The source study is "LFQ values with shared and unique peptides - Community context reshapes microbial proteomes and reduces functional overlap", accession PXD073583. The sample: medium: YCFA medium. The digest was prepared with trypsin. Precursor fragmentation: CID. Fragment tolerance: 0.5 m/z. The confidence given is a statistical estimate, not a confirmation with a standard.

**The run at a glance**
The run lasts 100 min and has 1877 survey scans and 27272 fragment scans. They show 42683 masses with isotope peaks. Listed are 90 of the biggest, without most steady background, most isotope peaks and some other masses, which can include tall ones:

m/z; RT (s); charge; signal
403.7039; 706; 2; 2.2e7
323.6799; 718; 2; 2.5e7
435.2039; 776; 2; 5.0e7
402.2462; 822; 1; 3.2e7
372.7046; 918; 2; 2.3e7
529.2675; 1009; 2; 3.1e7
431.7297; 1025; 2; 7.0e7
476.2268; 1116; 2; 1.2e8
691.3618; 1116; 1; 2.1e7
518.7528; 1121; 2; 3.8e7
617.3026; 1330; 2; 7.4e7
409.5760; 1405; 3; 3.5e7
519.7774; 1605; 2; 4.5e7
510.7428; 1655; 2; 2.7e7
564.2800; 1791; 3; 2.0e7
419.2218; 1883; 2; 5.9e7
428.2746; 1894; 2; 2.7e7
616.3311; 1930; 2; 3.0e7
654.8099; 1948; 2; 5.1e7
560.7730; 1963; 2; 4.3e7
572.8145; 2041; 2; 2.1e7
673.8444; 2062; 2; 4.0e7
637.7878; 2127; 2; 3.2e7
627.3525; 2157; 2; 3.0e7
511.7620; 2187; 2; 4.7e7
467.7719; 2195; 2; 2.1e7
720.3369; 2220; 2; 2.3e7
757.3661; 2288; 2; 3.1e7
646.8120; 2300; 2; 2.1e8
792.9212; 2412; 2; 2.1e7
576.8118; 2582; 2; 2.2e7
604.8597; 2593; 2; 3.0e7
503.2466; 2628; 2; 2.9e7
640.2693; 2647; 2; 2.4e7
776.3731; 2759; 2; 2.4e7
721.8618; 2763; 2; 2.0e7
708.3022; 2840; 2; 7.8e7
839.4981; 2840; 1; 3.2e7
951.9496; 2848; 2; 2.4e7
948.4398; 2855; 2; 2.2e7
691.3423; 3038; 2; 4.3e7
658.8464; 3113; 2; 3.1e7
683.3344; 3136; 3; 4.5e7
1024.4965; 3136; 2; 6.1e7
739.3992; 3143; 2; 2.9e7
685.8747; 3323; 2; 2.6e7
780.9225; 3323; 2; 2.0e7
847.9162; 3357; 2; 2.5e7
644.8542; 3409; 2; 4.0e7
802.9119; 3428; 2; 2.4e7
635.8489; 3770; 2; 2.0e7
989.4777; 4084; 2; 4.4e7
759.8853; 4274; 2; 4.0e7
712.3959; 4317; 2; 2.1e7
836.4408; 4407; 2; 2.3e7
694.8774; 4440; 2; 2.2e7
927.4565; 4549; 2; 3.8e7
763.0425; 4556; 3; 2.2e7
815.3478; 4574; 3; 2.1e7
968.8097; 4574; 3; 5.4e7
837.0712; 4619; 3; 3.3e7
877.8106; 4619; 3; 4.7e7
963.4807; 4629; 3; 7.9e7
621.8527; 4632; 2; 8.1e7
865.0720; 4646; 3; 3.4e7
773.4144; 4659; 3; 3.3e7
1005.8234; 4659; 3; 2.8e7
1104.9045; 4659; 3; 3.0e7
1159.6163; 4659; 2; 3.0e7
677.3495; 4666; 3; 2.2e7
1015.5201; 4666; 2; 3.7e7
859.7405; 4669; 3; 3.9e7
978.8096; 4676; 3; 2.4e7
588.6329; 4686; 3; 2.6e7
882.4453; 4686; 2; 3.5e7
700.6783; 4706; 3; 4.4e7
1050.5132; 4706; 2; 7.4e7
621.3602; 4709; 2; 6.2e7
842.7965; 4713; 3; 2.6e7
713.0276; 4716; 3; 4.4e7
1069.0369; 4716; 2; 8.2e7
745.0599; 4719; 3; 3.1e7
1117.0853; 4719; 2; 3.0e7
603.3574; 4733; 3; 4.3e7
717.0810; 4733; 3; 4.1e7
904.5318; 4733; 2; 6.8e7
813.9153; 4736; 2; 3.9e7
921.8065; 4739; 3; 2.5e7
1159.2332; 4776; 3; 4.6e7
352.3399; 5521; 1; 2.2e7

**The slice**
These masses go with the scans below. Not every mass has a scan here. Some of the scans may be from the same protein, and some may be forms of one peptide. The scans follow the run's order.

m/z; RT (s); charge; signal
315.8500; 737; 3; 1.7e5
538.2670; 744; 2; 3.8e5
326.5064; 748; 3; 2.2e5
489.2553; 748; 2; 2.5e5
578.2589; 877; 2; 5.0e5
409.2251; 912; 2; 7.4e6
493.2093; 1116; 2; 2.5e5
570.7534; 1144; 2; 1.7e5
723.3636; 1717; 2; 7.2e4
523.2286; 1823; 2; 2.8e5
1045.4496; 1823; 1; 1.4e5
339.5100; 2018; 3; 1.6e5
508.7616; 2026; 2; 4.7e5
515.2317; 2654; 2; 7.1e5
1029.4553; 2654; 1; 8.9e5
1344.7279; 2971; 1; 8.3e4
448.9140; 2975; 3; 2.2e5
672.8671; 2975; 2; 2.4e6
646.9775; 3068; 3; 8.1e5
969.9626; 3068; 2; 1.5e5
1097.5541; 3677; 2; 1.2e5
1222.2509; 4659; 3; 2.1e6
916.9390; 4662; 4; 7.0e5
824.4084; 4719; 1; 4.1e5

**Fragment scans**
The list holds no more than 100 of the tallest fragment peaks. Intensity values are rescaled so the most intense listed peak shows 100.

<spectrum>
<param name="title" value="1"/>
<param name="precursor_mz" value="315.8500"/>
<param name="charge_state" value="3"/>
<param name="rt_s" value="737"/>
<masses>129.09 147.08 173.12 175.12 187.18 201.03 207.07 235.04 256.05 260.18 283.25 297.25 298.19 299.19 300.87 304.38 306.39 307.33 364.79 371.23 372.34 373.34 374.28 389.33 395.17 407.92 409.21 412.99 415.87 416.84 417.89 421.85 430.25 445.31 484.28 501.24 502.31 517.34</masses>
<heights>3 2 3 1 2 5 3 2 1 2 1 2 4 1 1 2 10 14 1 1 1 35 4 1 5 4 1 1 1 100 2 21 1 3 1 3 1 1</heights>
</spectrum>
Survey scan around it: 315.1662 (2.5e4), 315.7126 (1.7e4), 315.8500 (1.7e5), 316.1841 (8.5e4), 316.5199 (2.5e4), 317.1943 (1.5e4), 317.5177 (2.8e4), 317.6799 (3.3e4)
Peptide candidates:
1. LSDNAAVKK | 99%
Marked peaks:
416.84 → y8++
373.34 → y7++
307.33 → y6-NH3++
201.03 → b2
298.19 → b3-H2O
173.12 → a2
501.24 → b5
129.09 → y1-H2O
445.31 → y4
502.31 → b5 13C

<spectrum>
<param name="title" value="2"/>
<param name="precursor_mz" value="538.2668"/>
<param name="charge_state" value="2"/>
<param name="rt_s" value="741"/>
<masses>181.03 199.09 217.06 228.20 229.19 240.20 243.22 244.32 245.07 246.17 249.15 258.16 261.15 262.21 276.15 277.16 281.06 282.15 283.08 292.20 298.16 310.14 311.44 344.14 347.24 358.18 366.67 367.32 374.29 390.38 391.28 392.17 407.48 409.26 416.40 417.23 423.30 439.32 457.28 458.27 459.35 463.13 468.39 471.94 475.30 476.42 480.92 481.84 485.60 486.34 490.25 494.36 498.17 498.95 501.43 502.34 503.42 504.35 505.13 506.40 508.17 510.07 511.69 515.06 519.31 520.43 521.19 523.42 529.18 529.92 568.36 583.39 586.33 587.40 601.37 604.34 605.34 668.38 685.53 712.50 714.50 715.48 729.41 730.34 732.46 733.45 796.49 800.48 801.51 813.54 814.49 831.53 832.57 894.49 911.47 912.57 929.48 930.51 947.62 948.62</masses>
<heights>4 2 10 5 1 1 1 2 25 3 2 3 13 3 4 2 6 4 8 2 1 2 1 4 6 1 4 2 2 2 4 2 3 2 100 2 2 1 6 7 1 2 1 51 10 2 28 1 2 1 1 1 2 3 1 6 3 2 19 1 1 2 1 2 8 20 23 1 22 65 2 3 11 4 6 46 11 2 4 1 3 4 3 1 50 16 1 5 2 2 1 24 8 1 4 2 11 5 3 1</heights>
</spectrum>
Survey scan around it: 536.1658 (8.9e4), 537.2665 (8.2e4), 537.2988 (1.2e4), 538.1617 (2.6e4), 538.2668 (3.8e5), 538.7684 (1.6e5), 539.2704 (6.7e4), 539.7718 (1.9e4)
Peptide candidates:
1. DEVKEQAEK | 99%
Marked peaks:
416.40 → y7++
471.94 → y8-H2O++
732.46 → y6
604.34 → y5
480.92 → y8++
245.07 → b2
831.53 → y7
529.18 → precursor-H2O++
733.45 → y6 13C
586.33 → y5-H2O
605.34 → y5 13C
929.48 → b8
475.30 → y4
217.06 → a2
832.57 → y7 13C
458.27 → y4-NH3
457.28 → y4-H2O
347.24 → y3
601.37 → b5
800.48 → b7
930.51 → b8 13C
276.15 → y2
344.14 → b3
715.48 → y6-NH3
911.47 → b8-H2O
729.41 → b6
258.16 → y2-H2O
583.39 → b5-H2O
714.50 → y6-H2O
476.42 → y4 13C
801.51 → b7 13C
813.54 → y7-H2O
730.34 → b6 13C
459.35 → y4-NH3 13C

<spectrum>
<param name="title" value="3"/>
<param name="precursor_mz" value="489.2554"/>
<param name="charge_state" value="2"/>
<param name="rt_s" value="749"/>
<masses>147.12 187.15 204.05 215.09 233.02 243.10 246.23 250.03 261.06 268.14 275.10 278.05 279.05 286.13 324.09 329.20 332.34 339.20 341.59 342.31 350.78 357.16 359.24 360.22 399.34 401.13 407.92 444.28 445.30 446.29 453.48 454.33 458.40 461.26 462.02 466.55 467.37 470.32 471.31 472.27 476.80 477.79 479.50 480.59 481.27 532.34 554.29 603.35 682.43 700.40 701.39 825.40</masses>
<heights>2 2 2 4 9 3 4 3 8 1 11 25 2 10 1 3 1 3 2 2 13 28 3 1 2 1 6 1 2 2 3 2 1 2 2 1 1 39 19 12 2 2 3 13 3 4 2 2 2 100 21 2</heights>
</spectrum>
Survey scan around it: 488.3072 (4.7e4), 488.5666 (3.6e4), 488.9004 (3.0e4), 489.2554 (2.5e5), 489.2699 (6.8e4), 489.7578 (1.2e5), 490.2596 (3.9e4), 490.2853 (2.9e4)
Peptide candidates:
1. YNPAAEGKK | 99%
Marked peaks:
700.40 → y7
357.16 → b3-H2O
278.05 → b2
701.39 → y7 13C
350.78 → y7++
275.10 → y2
261.06 → b2-NH3
532.34 → y5
250.03 → a2
603.35 → y6
147.12 → y1

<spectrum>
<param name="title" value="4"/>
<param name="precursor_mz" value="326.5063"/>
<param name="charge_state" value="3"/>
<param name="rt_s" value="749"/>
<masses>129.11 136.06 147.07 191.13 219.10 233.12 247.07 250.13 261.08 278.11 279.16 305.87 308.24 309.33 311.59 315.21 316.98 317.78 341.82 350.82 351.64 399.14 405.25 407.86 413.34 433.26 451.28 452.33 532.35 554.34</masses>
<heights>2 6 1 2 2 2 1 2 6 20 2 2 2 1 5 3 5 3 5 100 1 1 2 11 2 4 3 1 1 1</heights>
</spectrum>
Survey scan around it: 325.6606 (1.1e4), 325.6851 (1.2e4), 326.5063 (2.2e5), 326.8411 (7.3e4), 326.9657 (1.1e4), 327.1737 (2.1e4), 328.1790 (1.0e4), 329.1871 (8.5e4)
Peptide candidates:
1. YNPAAEGKK | 99%
Marked peaks:
350.82 → y7++
278.11 → b2
407.86 → y8++
261.08 → b2-NH3
341.82 → y7-H2O++

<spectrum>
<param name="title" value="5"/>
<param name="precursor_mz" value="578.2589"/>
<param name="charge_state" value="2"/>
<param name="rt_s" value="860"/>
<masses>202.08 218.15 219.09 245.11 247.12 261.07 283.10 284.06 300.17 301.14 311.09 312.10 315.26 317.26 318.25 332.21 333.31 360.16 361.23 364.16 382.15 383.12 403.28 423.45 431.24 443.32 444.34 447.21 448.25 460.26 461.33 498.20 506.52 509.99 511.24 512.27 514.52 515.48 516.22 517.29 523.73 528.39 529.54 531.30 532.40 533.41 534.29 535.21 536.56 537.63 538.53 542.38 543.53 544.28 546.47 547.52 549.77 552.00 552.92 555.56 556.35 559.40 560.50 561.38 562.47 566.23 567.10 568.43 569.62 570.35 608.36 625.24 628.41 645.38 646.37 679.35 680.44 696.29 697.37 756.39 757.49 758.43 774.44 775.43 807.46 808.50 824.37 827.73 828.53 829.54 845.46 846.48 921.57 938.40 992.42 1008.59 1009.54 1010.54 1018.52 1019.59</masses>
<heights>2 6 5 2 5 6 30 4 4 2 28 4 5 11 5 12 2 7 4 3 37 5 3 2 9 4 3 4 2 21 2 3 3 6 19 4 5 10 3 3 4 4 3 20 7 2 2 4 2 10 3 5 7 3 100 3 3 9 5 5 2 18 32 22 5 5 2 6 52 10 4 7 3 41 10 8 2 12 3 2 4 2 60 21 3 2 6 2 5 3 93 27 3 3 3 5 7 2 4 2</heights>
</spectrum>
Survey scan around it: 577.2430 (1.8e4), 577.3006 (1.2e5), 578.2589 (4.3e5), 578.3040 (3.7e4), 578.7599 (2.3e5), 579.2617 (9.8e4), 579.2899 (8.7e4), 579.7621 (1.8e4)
Peptide candidates:
1. M[Oxidation]YAENAQNAK | 99%
Marked peaks:
845.46 → y8
774.44 → y7
569.62 → precursor-H2O++
645.38 → y6
382.15 → b3
283.10 → a2
311.09 → b2
846.48 → y8 13C
460.26 → y4
775.43 → y7 13C
531.30 → y5
511.24 → b4
332.21 → y3
696.29 → b6
646.37 → y6 13C
679.35 → b6-NH3
625.24 → b5
532.40 → y5 13C
824.37 → b7
218.15 → y2
1008.59 → y9
383.12 → b3 13C
512.27 → b4 13C
364.16 → b3-H2O
938.40 → b8
992.42 → b9-NH3
697.37 → b6 13C
680.44 → b6-NH3 13C
756.39 → y7-H2O
461.33 → y4 13C

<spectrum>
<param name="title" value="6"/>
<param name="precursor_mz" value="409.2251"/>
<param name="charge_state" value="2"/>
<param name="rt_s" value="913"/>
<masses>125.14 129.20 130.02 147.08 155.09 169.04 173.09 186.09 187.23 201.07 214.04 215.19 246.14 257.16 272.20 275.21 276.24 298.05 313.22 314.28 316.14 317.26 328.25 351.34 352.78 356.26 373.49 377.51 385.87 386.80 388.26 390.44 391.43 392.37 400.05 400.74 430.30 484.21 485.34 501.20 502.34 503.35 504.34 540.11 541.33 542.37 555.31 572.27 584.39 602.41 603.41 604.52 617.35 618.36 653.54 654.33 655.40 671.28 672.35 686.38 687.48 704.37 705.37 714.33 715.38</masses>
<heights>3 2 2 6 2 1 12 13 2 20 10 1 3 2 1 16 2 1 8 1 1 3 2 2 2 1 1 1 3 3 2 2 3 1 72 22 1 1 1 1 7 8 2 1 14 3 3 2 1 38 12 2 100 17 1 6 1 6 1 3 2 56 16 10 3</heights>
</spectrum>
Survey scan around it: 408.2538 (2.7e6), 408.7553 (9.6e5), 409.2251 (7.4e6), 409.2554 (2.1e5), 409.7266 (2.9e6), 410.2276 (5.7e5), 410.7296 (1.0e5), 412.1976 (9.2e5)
Peptide candidates:
1. LSDNAAVK | 99%
Marked peaks:
617.35 → y6
400.05 → precursor-H2O++
704.37 → y7
201.07 → b2
618.36 → y6 13C
705.37 → y7 13C
173.09 → a2
502.34 → y5
147.08 → y1
671.28 → b7
654.33 → b7-NH3
555.31 → b6-NH3
246.14 → y2
686.38 → y7-H2O
317.26 → y3
572.27 → b6
655.40 → b7-NH3 13C
672.35 → b7 13C

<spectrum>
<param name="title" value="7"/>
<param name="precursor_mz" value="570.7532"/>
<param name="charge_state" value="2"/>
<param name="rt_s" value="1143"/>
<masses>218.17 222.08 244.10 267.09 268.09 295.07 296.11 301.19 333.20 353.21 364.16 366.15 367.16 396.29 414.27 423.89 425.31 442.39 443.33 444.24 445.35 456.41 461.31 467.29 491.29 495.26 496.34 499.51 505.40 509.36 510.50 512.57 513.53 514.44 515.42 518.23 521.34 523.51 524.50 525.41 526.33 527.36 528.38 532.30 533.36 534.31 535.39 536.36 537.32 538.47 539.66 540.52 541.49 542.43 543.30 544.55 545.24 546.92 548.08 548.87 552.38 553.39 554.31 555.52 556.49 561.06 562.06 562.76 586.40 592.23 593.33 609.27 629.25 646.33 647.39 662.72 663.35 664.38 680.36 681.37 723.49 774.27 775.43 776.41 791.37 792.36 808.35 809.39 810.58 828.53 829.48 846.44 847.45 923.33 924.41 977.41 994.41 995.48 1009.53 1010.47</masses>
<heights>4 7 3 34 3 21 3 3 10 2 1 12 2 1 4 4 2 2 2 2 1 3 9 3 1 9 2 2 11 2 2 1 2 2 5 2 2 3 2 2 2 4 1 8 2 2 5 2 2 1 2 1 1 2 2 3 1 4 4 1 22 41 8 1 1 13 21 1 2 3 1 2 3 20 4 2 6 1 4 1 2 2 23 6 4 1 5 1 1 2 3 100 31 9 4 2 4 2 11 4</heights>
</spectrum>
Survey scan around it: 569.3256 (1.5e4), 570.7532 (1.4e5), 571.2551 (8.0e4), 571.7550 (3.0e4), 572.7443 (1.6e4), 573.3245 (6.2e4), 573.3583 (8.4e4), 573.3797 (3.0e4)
Peptide candidates:
1. MYAENAQN[Deamidated]AK | 90%
2. MYAENAQ[Deamidated]NAK | 5%
Marked peaks, taking the likeliest candidate:
846.44 → y8
267.09 → a2
847.45 → y8 13C
775.43 → y7
295.07 → b2
562.06 → precursor-H2O++
646.33 → y6
366.15 → b3
505.40 → y9++
1009.53 → y9
333.20 → y3
461.31 → y4
923.33 → b8
495.26 → b4
532.30 → y5
776.41 → y7 13C
663.35 → b6-NH3
808.35 → b7
647.39 → y6 13C
1010.47 → y9 13C
791.37 → b7-NH3
680.36 → b6
218.17 → y2
994.41 → b9
924.41 → b8 13C
592.23 → b5-NH3
829.48 → y8-NH3
467.29 → a4
609.27 → b5
444.24 → y4-NH3
496.34 → b4 13C
367.16 → b3 13C
443.33 → y4-H2O
533.36 → y5 13C
995.48 → b9 13C
792.36 → b7-NH3 13C
593.33 → b5-NH3 13C
664.38 → b6-NH3 13C
681.37 → b6 13C
809.39 → b7 13C

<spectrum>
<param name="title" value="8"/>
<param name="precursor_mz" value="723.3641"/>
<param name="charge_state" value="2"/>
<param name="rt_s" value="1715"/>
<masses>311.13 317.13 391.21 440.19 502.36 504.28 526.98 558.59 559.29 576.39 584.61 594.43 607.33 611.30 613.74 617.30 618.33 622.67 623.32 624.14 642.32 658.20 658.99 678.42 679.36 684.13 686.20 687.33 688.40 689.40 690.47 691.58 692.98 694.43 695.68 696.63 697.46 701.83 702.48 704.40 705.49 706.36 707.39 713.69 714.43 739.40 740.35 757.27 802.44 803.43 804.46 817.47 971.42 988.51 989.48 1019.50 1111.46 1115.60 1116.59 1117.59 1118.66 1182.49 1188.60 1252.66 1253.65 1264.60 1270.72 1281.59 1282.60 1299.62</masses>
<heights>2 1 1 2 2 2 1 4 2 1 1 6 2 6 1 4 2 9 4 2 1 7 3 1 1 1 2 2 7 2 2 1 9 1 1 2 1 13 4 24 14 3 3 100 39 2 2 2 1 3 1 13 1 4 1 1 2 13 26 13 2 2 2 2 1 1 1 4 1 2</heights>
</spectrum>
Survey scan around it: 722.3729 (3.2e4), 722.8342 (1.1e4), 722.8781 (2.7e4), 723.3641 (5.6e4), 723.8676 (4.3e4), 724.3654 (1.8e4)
Compared with scan 6, this peptide measures about 628.28 Da heavier. Recurring here: scan 6's y5, y6 and y7.
Peptide candidates:
1. EQAEK[Carbamyl]LSDNAAVK | 90%
Marked peaks:
714.43 → precursor-H2O++
704.40 → y7
705.49 → y7 13C
817.47 → y8
1117.59 → y10
611.30 → b5-H2O
617.30 → y6
1281.59 → b12-H2O
988.51 → y9
1118.66 → y10 13C
440.19 → b4-H2O
311.13 → b3-H2O
559.29 → y10++
502.36 → y5
1111.46 → b10-H2O
618.33 → y6 13C
989.48 → y9 13C

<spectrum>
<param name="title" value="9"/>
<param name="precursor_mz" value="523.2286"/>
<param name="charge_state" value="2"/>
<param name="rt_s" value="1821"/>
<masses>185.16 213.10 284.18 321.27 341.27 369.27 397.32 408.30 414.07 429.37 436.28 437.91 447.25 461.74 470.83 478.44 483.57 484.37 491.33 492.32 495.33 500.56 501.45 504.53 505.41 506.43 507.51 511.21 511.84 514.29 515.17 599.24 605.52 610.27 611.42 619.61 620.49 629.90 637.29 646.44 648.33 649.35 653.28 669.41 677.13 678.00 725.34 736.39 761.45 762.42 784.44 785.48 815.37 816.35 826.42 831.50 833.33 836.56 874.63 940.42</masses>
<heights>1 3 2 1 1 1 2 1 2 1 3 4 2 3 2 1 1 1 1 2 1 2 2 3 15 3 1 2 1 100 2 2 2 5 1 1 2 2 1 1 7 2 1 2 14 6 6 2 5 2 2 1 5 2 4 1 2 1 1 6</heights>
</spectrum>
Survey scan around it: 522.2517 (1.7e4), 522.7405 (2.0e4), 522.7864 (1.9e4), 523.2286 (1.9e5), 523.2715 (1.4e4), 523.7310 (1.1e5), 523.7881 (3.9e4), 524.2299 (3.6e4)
Peptide candidates:
1. LVSM[Oxidation]YDTNS | 99%
Marked peaks:
514.29 → precursor-H2O++
725.34 → b6
940.42 → b8
815.37 → y7-H2O
610.27 → b5
826.42 → b7
436.28 → y4
213.10 → b2
833.33 → y7
611.42 → b5 13C

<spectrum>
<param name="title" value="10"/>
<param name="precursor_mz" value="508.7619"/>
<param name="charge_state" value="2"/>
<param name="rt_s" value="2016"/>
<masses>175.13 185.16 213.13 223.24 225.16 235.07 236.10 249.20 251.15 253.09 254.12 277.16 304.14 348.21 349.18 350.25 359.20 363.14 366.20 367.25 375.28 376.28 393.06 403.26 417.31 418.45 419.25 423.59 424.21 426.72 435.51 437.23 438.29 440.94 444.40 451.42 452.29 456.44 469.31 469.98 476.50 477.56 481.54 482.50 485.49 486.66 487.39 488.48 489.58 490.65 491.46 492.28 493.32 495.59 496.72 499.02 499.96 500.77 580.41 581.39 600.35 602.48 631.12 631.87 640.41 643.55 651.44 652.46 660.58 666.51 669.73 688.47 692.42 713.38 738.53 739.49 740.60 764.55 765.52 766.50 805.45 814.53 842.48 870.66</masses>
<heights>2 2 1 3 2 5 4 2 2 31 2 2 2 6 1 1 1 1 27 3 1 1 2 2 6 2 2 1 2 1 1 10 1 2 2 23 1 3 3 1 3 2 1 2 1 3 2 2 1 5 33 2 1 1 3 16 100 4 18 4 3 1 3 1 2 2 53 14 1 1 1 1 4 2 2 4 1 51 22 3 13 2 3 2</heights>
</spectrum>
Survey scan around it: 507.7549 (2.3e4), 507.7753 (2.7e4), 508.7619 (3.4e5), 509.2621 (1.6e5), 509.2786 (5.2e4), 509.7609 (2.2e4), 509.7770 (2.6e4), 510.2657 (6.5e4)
Peptide candidates:
1. DHLAYLER | 99%
Marked peaks:
499.96 → precursor-H2O++
651.44 → y5
764.55 → y6
253.09 → b2
366.20 → b3
451.42 → y7++
765.52 → y6 13C
580.41 → y4
652.46 → y5 13C
437.23 → b4
348.21 → b3-H2O
417.31 → y3
235.07 → b2-H2O
581.39 → y4 13C
842.48 → b7
600.35 → b5
367.25 → b3 13C
225.16 → a2
713.38 → b6
304.14 → y2
175.13 → y1
419.25 → b4-H2O
418.45 → y3 13C
438.29 → b4 13C

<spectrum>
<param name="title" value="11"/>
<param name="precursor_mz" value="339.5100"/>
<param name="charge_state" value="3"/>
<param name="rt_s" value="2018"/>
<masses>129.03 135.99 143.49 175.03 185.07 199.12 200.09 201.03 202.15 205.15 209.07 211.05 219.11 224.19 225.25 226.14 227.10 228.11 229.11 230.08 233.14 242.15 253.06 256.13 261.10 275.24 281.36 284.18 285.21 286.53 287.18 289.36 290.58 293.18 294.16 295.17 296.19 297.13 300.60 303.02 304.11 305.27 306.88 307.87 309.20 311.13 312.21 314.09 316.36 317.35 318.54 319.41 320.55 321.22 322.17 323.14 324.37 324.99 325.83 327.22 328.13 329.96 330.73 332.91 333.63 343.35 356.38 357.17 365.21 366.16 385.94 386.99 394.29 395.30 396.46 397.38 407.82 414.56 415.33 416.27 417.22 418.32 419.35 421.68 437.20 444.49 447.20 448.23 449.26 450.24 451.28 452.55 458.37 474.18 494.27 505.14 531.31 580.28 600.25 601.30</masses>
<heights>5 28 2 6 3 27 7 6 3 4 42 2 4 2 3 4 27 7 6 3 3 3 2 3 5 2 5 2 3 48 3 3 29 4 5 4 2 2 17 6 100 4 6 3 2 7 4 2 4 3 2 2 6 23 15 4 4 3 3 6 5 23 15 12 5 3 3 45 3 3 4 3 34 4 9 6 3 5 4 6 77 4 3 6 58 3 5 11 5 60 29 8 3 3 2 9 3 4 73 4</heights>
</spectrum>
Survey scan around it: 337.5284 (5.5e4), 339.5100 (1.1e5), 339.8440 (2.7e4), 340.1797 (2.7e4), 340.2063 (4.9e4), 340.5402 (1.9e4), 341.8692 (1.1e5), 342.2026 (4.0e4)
Same neutral mass as scan 10, in a different charge state and at about the same time. Recurring here: that scan's b2, b3, b4, b5, y2, y3 and y4.
Peptide candidates:
1. DHLAYLER | 99%
Marked peaks:
304.11 → y2
417.22 → y3
600.25 → b5
437.20 → b4
357.17 → b6++
209.07 → y3++
290.58 → y4++
135.99 → Imm-Y
300.60 → b5++
418.32 → y3 13C
580.28 → y4
601.30 → b5 13C
366.16 → b3
253.06 → b2

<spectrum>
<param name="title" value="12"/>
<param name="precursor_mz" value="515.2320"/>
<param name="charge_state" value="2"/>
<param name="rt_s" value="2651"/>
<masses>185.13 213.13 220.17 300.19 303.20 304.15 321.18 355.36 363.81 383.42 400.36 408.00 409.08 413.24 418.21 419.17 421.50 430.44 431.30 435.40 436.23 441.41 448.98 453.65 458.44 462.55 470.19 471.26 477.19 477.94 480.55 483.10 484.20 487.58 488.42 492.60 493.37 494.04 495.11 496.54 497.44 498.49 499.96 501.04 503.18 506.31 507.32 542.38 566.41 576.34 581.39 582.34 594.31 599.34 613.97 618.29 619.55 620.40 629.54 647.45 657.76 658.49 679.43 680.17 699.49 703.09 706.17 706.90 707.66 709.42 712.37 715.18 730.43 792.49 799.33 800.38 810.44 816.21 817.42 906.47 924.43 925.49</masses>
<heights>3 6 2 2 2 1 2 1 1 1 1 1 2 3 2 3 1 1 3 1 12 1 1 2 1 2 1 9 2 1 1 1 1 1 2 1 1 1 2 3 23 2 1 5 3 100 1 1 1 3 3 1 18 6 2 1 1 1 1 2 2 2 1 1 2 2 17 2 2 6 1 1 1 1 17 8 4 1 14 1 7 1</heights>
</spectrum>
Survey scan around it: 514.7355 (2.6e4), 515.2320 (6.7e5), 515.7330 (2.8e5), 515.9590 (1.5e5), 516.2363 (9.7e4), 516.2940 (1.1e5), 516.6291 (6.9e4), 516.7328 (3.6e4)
Against scan 9, this peptide measures about 15.99 Da lighter. Recurring here: scan 9's b2 and y4. Shifted by that mass: scan 9's b5 to 594.31, b6 to 709.42, b7 to 810.44, b8 to 924.43, y7 to 817.42.
Peptide candidates:
1. LVSMYDTNS | 99%
Marked peaks:
506.31 → precursor-H2O++
594.31 → b5
799.33 → y7-H2O
817.42 → y7
436.23 → y4
924.43 → b8
709.42 → b6
599.34 → y5
213.13 → b2
810.44 → b7
576.34 → b5-H2O
419.17 → y4-NH3
413.24 → b4-H2O
581.39 → y5-H2O
185.13 → a2
431.30 → b4
418.21 → y4-H2O
321.18 → y3
582.34 → y5-H2O 13C
925.49 → b8 13C

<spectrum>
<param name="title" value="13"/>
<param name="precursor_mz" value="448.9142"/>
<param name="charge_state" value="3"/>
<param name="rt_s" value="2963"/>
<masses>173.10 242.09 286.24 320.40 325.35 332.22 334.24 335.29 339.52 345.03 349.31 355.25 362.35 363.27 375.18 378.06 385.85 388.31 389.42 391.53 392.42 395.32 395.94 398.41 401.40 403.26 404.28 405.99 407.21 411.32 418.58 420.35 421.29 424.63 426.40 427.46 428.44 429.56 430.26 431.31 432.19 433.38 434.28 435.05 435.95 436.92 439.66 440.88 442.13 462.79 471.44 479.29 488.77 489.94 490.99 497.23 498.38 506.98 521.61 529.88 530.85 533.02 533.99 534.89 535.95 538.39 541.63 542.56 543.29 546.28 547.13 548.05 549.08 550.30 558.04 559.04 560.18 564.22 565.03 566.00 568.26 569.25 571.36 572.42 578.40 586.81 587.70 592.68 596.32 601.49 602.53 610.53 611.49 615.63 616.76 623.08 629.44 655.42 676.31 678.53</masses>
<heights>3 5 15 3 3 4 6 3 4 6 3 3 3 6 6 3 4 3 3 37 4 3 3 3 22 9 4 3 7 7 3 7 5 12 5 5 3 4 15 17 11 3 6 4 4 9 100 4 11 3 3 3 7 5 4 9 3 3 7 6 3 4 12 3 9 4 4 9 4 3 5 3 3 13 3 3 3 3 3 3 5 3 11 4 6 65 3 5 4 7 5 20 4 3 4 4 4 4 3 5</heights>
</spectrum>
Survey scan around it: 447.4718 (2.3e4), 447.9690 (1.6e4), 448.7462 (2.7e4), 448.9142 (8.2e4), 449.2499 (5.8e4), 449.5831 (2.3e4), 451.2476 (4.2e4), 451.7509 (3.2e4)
Peptide candidates:
1. ATPVGAVAQFAAGGK | 99%
Marked peaks:
586.81 → y13++
550.30 → y6
533.99 → b12-H2O++
424.63 → y9++
571.36 → b13++
497.23 → b6
403.26 → y5
596.32 → b7
332.22 → y4
173.10 → b2
498.38 → b6 13C

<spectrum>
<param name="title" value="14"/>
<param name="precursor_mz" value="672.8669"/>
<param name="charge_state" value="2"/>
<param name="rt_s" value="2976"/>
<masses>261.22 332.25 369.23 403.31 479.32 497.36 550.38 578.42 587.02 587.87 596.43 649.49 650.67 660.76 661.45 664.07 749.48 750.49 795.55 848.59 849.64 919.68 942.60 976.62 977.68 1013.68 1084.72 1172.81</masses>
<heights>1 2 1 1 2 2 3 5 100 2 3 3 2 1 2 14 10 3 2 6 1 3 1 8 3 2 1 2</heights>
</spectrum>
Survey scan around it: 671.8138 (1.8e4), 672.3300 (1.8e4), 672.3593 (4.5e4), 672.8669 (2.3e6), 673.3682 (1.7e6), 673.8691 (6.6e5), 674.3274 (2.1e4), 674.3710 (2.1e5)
Same neutral mass as scan 13, at another charge and at about the same time. Recurring here: that scan's b6, b7, y4, y5, y6 and y13++.
Peptide candidates:
1. ATPVGAVAQFAAGGK | 99%
Marked peaks:
587.02 → y13++
664.07 → precursor-H2O++
749.48 → y8
976.62 → y11
848.59 → y9
578.42 → b7-H2O
649.49 → b8-H2O
596.43 → b7
550.38 → y6
977.68 → y11 13C
919.68 → y10
750.49 → y8 13C
332.25 → y4
795.55 → b9
479.32 → b6-H2O
1013.68 → b11
650.67 → b8-H2O 13C
497.36 → b6
849.64 → y9 13C
403.31 → y5
1084.72 → b12
942.60 → b10
261.22 → y3

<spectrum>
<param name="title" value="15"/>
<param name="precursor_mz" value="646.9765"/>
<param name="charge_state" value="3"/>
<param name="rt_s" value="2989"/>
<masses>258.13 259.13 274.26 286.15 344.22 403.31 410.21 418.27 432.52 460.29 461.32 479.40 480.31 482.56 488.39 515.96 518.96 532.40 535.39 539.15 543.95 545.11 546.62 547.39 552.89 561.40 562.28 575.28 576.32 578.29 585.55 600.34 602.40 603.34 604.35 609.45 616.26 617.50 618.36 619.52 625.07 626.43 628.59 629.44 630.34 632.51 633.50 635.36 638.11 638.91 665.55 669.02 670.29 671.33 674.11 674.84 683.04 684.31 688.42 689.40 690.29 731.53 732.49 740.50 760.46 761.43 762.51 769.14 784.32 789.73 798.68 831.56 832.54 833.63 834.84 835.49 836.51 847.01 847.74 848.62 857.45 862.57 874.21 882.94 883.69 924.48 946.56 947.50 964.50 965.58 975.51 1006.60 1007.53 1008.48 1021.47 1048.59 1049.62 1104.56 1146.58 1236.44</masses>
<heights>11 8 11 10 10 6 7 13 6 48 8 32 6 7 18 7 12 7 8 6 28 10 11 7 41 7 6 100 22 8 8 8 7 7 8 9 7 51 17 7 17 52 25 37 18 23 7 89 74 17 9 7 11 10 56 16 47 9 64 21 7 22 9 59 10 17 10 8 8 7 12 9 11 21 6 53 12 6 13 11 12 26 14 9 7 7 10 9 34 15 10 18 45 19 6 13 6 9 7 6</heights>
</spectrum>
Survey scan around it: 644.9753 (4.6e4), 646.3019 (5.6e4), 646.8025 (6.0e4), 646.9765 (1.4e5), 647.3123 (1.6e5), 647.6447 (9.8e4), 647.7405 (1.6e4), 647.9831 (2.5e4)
Peptide candidates:
1. NTKPENYQEFLDGEVR | 99%
Marked peaks:
575.28 → y5
688.42 → y6
740.50 → b12++
835.49 → y7
626.43 → b10++
617.50 → b10-H2O++
460.29 → y4
683.04 → b11++
552.89 → b9++
964.50 → y8
479.40 → b8-H2O++
543.95 → b9-H2O++
862.57 → y14++
628.59 → y10++
731.53 → b12-H2O++
576.32 → y5 13C
833.63 → b14++
689.40 → y6 13C
488.39 → b8++
965.58 → y8 13C
418.27 → y7++
836.51 → y7 13C
798.68 → y13++
274.26 → y2
344.22 → b3
975.51 → b8
684.31 → b6
1104.56 → b9
882.94 → b15++
461.32 → y4 13C
403.31 → y3

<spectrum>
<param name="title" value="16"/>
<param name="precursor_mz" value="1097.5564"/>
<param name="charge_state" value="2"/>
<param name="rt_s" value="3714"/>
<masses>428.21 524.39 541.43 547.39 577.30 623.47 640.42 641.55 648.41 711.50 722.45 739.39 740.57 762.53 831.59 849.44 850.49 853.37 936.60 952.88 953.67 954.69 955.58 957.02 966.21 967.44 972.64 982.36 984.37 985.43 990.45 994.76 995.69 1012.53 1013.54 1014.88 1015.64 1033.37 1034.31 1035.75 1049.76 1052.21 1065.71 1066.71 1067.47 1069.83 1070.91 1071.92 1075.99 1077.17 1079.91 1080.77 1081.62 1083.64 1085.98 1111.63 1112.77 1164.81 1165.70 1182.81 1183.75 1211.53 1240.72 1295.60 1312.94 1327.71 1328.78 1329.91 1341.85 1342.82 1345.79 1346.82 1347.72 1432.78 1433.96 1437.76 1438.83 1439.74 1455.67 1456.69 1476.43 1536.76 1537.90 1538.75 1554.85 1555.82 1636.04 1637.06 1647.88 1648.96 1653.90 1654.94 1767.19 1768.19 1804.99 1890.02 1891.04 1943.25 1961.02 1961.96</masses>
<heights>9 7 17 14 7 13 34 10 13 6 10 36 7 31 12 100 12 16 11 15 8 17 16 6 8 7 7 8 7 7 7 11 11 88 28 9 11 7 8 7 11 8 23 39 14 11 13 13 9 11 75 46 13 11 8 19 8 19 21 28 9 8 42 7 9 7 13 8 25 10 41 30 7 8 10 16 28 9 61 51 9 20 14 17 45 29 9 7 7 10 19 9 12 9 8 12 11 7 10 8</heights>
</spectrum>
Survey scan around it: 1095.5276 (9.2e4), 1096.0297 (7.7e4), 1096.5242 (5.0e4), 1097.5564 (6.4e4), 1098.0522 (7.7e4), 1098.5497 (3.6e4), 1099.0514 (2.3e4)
Peptide candidates:
1. DVNVLVVNTEVYSNTGGQASK | 99%
Marked peaks:
849.44 → y9
1012.53 → y10
1455.67 → y14
1456.69 → y14 13C
1554.85 → y15
1240.72 → y12
1345.79 → b12
1066.71 → b10-NH3
739.39 → b7
640.42 → b6
762.53 → y8
1346.82 → b12 13C
1555.82 → y15 13C
1013.54 → y10 13C
1182.81 → b11
1341.85 → y13
1065.71 → b10-H2O
1165.70 → b11-NH3
1536.76 → y15-H2O
1111.63 → y11
1164.81 → b11-H2O
1653.90 → y16
541.43 → b5
954.69 → b9
1437.76 → y14-H2O
853.37 → b8
547.39 → y6
1537.90 → y15-H2O 13C
648.41 → y7
1328.78 → b12-NH3
623.47 → b6-NH3
1767.19 → y17
1890.02 → b18
850.49 → y9 13C
1083.64 → b10
1891.04 → b18 13C
936.60 → b9-H2O
641.55 → b6 13C
1342.82 → y13 13C
722.45 → b7-NH3
1961.02 → b19
1654.94 → y16 13C
1768.19 → y17 13C
1183.75 → b11 13C
428.21 → b4
1329.91 → b12-NH3 13C
1432.78 → b13
1112.77 → y11 13C
524.39 → b5-NH3
1647.88 → b15
1327.71 → b12-H2O
990.45 → y19++
740.57 → b7 13C
1943.25 → b19-H2O
711.50 → a7

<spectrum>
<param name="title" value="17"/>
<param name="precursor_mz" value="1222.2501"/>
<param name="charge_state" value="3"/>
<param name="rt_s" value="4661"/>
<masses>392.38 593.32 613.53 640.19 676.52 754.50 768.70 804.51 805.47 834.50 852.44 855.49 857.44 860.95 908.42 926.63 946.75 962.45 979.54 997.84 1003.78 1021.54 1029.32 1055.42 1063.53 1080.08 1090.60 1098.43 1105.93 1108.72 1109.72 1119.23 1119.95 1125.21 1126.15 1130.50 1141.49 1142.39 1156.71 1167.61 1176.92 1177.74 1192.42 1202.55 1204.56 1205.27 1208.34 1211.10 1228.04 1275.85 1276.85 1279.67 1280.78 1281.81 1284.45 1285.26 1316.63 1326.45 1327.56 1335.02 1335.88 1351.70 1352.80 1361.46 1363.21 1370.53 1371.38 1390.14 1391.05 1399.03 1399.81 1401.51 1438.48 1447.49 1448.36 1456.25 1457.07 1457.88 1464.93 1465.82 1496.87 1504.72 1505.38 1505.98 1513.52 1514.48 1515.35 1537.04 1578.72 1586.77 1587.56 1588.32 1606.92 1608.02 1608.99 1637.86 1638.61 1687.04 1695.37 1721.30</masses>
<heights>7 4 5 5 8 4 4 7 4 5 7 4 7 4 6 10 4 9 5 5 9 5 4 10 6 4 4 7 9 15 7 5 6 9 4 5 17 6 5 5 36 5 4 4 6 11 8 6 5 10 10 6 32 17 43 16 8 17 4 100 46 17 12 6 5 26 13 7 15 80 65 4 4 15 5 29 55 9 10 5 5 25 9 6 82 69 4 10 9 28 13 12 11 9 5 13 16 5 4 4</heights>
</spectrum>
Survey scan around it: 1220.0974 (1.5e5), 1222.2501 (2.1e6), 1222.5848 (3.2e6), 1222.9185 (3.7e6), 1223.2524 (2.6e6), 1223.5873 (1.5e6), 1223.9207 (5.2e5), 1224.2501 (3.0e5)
Peptide candidates:
1. YLDTFNDGATNTAATEEMIAALAGDNSEAATFIKK | 99%
Marked peaks:
1335.02 → y26++
1513.52 → y30++
1399.03 → y28++
1284.45 → y25++
1176.92 → y23++
1280.78 → y12
1456.25 → y29++
1586.77 → y31++
1370.53 → y27++
1141.49 → y22++
1351.70 → y13
1281.81 → y12 13C
1447.49 → y29-H2O++
1108.72 → y10
1352.80 → y13 13C
1606.92 → y16
1464.93 → y14
1055.42 → y20++
1105.93 → y21++
1608.02 → y16 13C
676.52 → y13++
392.38 → b3
1098.43 → b10
1109.72 → y10 13C
979.54 → b9-H2O
1465.82 → y14 13C
1090.60 → y10-H2O
754.50 → b6

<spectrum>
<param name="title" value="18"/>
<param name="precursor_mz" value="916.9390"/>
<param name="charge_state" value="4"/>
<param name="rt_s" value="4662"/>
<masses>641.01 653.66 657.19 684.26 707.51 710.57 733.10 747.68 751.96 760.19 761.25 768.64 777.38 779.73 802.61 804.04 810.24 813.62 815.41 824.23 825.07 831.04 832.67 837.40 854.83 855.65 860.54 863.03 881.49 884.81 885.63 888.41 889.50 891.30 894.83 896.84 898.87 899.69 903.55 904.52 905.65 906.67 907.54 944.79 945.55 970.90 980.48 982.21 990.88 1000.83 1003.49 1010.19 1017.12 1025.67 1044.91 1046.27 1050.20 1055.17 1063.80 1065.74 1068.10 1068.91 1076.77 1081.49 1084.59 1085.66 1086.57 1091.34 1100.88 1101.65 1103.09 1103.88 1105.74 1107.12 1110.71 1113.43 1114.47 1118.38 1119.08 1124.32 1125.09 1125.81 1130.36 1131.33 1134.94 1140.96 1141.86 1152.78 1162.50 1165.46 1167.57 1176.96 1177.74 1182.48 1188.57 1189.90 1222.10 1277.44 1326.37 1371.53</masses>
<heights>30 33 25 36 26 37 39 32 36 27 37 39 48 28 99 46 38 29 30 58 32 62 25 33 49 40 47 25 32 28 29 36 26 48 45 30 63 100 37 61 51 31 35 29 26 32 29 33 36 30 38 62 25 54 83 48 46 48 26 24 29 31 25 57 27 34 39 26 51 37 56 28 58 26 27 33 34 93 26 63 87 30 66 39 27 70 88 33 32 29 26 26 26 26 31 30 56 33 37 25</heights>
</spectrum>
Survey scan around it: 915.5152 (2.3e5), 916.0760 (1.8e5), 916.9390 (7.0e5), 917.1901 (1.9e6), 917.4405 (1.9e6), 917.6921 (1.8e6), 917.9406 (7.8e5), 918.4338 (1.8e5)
The same neutral mass as scan 17, in a different charge state and at about the same time. Recurring here: that scan's y20++, y21++ and y23++.
Peptide candidates:
1. YLDTFNDGATNTAATEEMIAALAGDNSEAATFIKK | 90%
Marked peaks:
1105.74 → y21++
1055.17 → y20++
860.54 → y17++
907.54 → y8
641.01 → y12++
980.48 → b9-NH3
707.51 → y6
1176.96 → y23++
1065.74 → b20++

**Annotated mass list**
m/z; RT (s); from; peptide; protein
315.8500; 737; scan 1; LSDNAAVKK; Pyruvate:ferredoxin oxidoreductase (A0A1M5XY24)
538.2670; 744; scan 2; DEVKEQAEK; Pyruvate:ferredoxin oxidoreductase (A0A1M5XY24)
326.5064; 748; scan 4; YNPAAEGKK; Pyruvate:ferredoxin oxidoreductase (A0A1M5XY24)
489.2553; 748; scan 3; YNPAAEGKK; Pyruvate:ferredoxin oxidoreductase (A0A1M5XY24)
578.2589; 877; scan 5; M[Oxidation]YAENAQNAK; Pyruvate:ferredoxin oxidoreductase (A0A1M5XY24)
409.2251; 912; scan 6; LSDNAAVK; Pyruvate:ferredoxin oxidoreductase (A0A1M5XY24)
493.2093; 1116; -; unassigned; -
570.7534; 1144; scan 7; MYAENAQN[Deamidated]AK (site uncertain); Pyruvate:ferredoxin oxidoreductase (A0A1M5XY24)
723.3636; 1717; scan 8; EQAEK[Carbamyl]LSDNAAVK; Pyruvate:ferredoxin oxidoreductase (A0A1M5XY24)
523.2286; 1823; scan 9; LVSM[Oxidation]YDTNS; Pyruvate:ferredoxin oxidoreductase (A0A1M5XY24)
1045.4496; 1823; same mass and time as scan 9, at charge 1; LVSM[Oxidation]YDTNS; Pyruvate:ferredoxin oxidoreductase (A0A1M5XY24)
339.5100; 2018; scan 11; DHLAYLER; Pyruvate:ferredoxin oxidoreductase (A0A1M5XY24)
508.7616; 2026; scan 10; DHLAYLER; Pyruvate:ferredoxin oxidoreductase (A0A1M5XY24)
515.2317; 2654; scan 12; LVSMYDTNS; Pyruvate:ferredoxin oxidoreductase (A0A1M5XY24)
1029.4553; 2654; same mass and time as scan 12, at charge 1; LVSMYDTNS; Pyruvate:ferredoxin oxidoreductase (A0A1M5XY24)
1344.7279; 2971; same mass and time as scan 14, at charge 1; ATPVGAVAQFAAGGK; Pyruvate:ferredoxin oxidoreductase (A0A1M5XY24)
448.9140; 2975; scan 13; ATPVGAVAQFAAGGK; Pyruvate:ferredoxin oxidoreductase (A0A1M5XY24)
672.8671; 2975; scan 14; ATPVGAVAQFAAGGK; Pyruvate:ferredoxin oxidoreductase (A0A1M5XY24)
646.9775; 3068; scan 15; NTKPENYQEFLDGEVR; Pyruvate:ferredoxin oxidoreductase (A0A1M5XY24)
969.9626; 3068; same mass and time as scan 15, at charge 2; NTKPENYQEFLDGEVR; Pyruvate:ferredoxin oxidoreductase (A0A1M5XY24)
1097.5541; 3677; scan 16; DVNVLVVNTEVYSNTGGQASK; Pyruvate:ferredoxin oxidoreductase (A0A1M5XY24)
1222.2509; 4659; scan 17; YLDTFNDGATNTAATEEMIAALAGDNSEAATFIKK; Pyruvate:ferredoxin oxidoreductase (A0A1M5XY24)
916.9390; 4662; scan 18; YLDTFNDGATNTAATEEMIAALAGDNSEAATFIKK; Pyruvate:ferredoxin oxidoreductase (A0A1M5XY24)
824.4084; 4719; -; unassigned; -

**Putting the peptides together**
- Scans 1, 2, 3, 4, 5, 6, 7, 8, 9, 10, 11, 12, 13, 14, 15, 16, 17 and 18: 12 peptides of Pyruvate:ferredoxin oxidoreductase (SAMN02745229_01393, A0A1M5XY24, Butyrivibrio fibrisolvens). These scans cover residues 898-950, 986-1021, 1106-1114, 1121-1136 and 1151-1177 of its 1177 residues.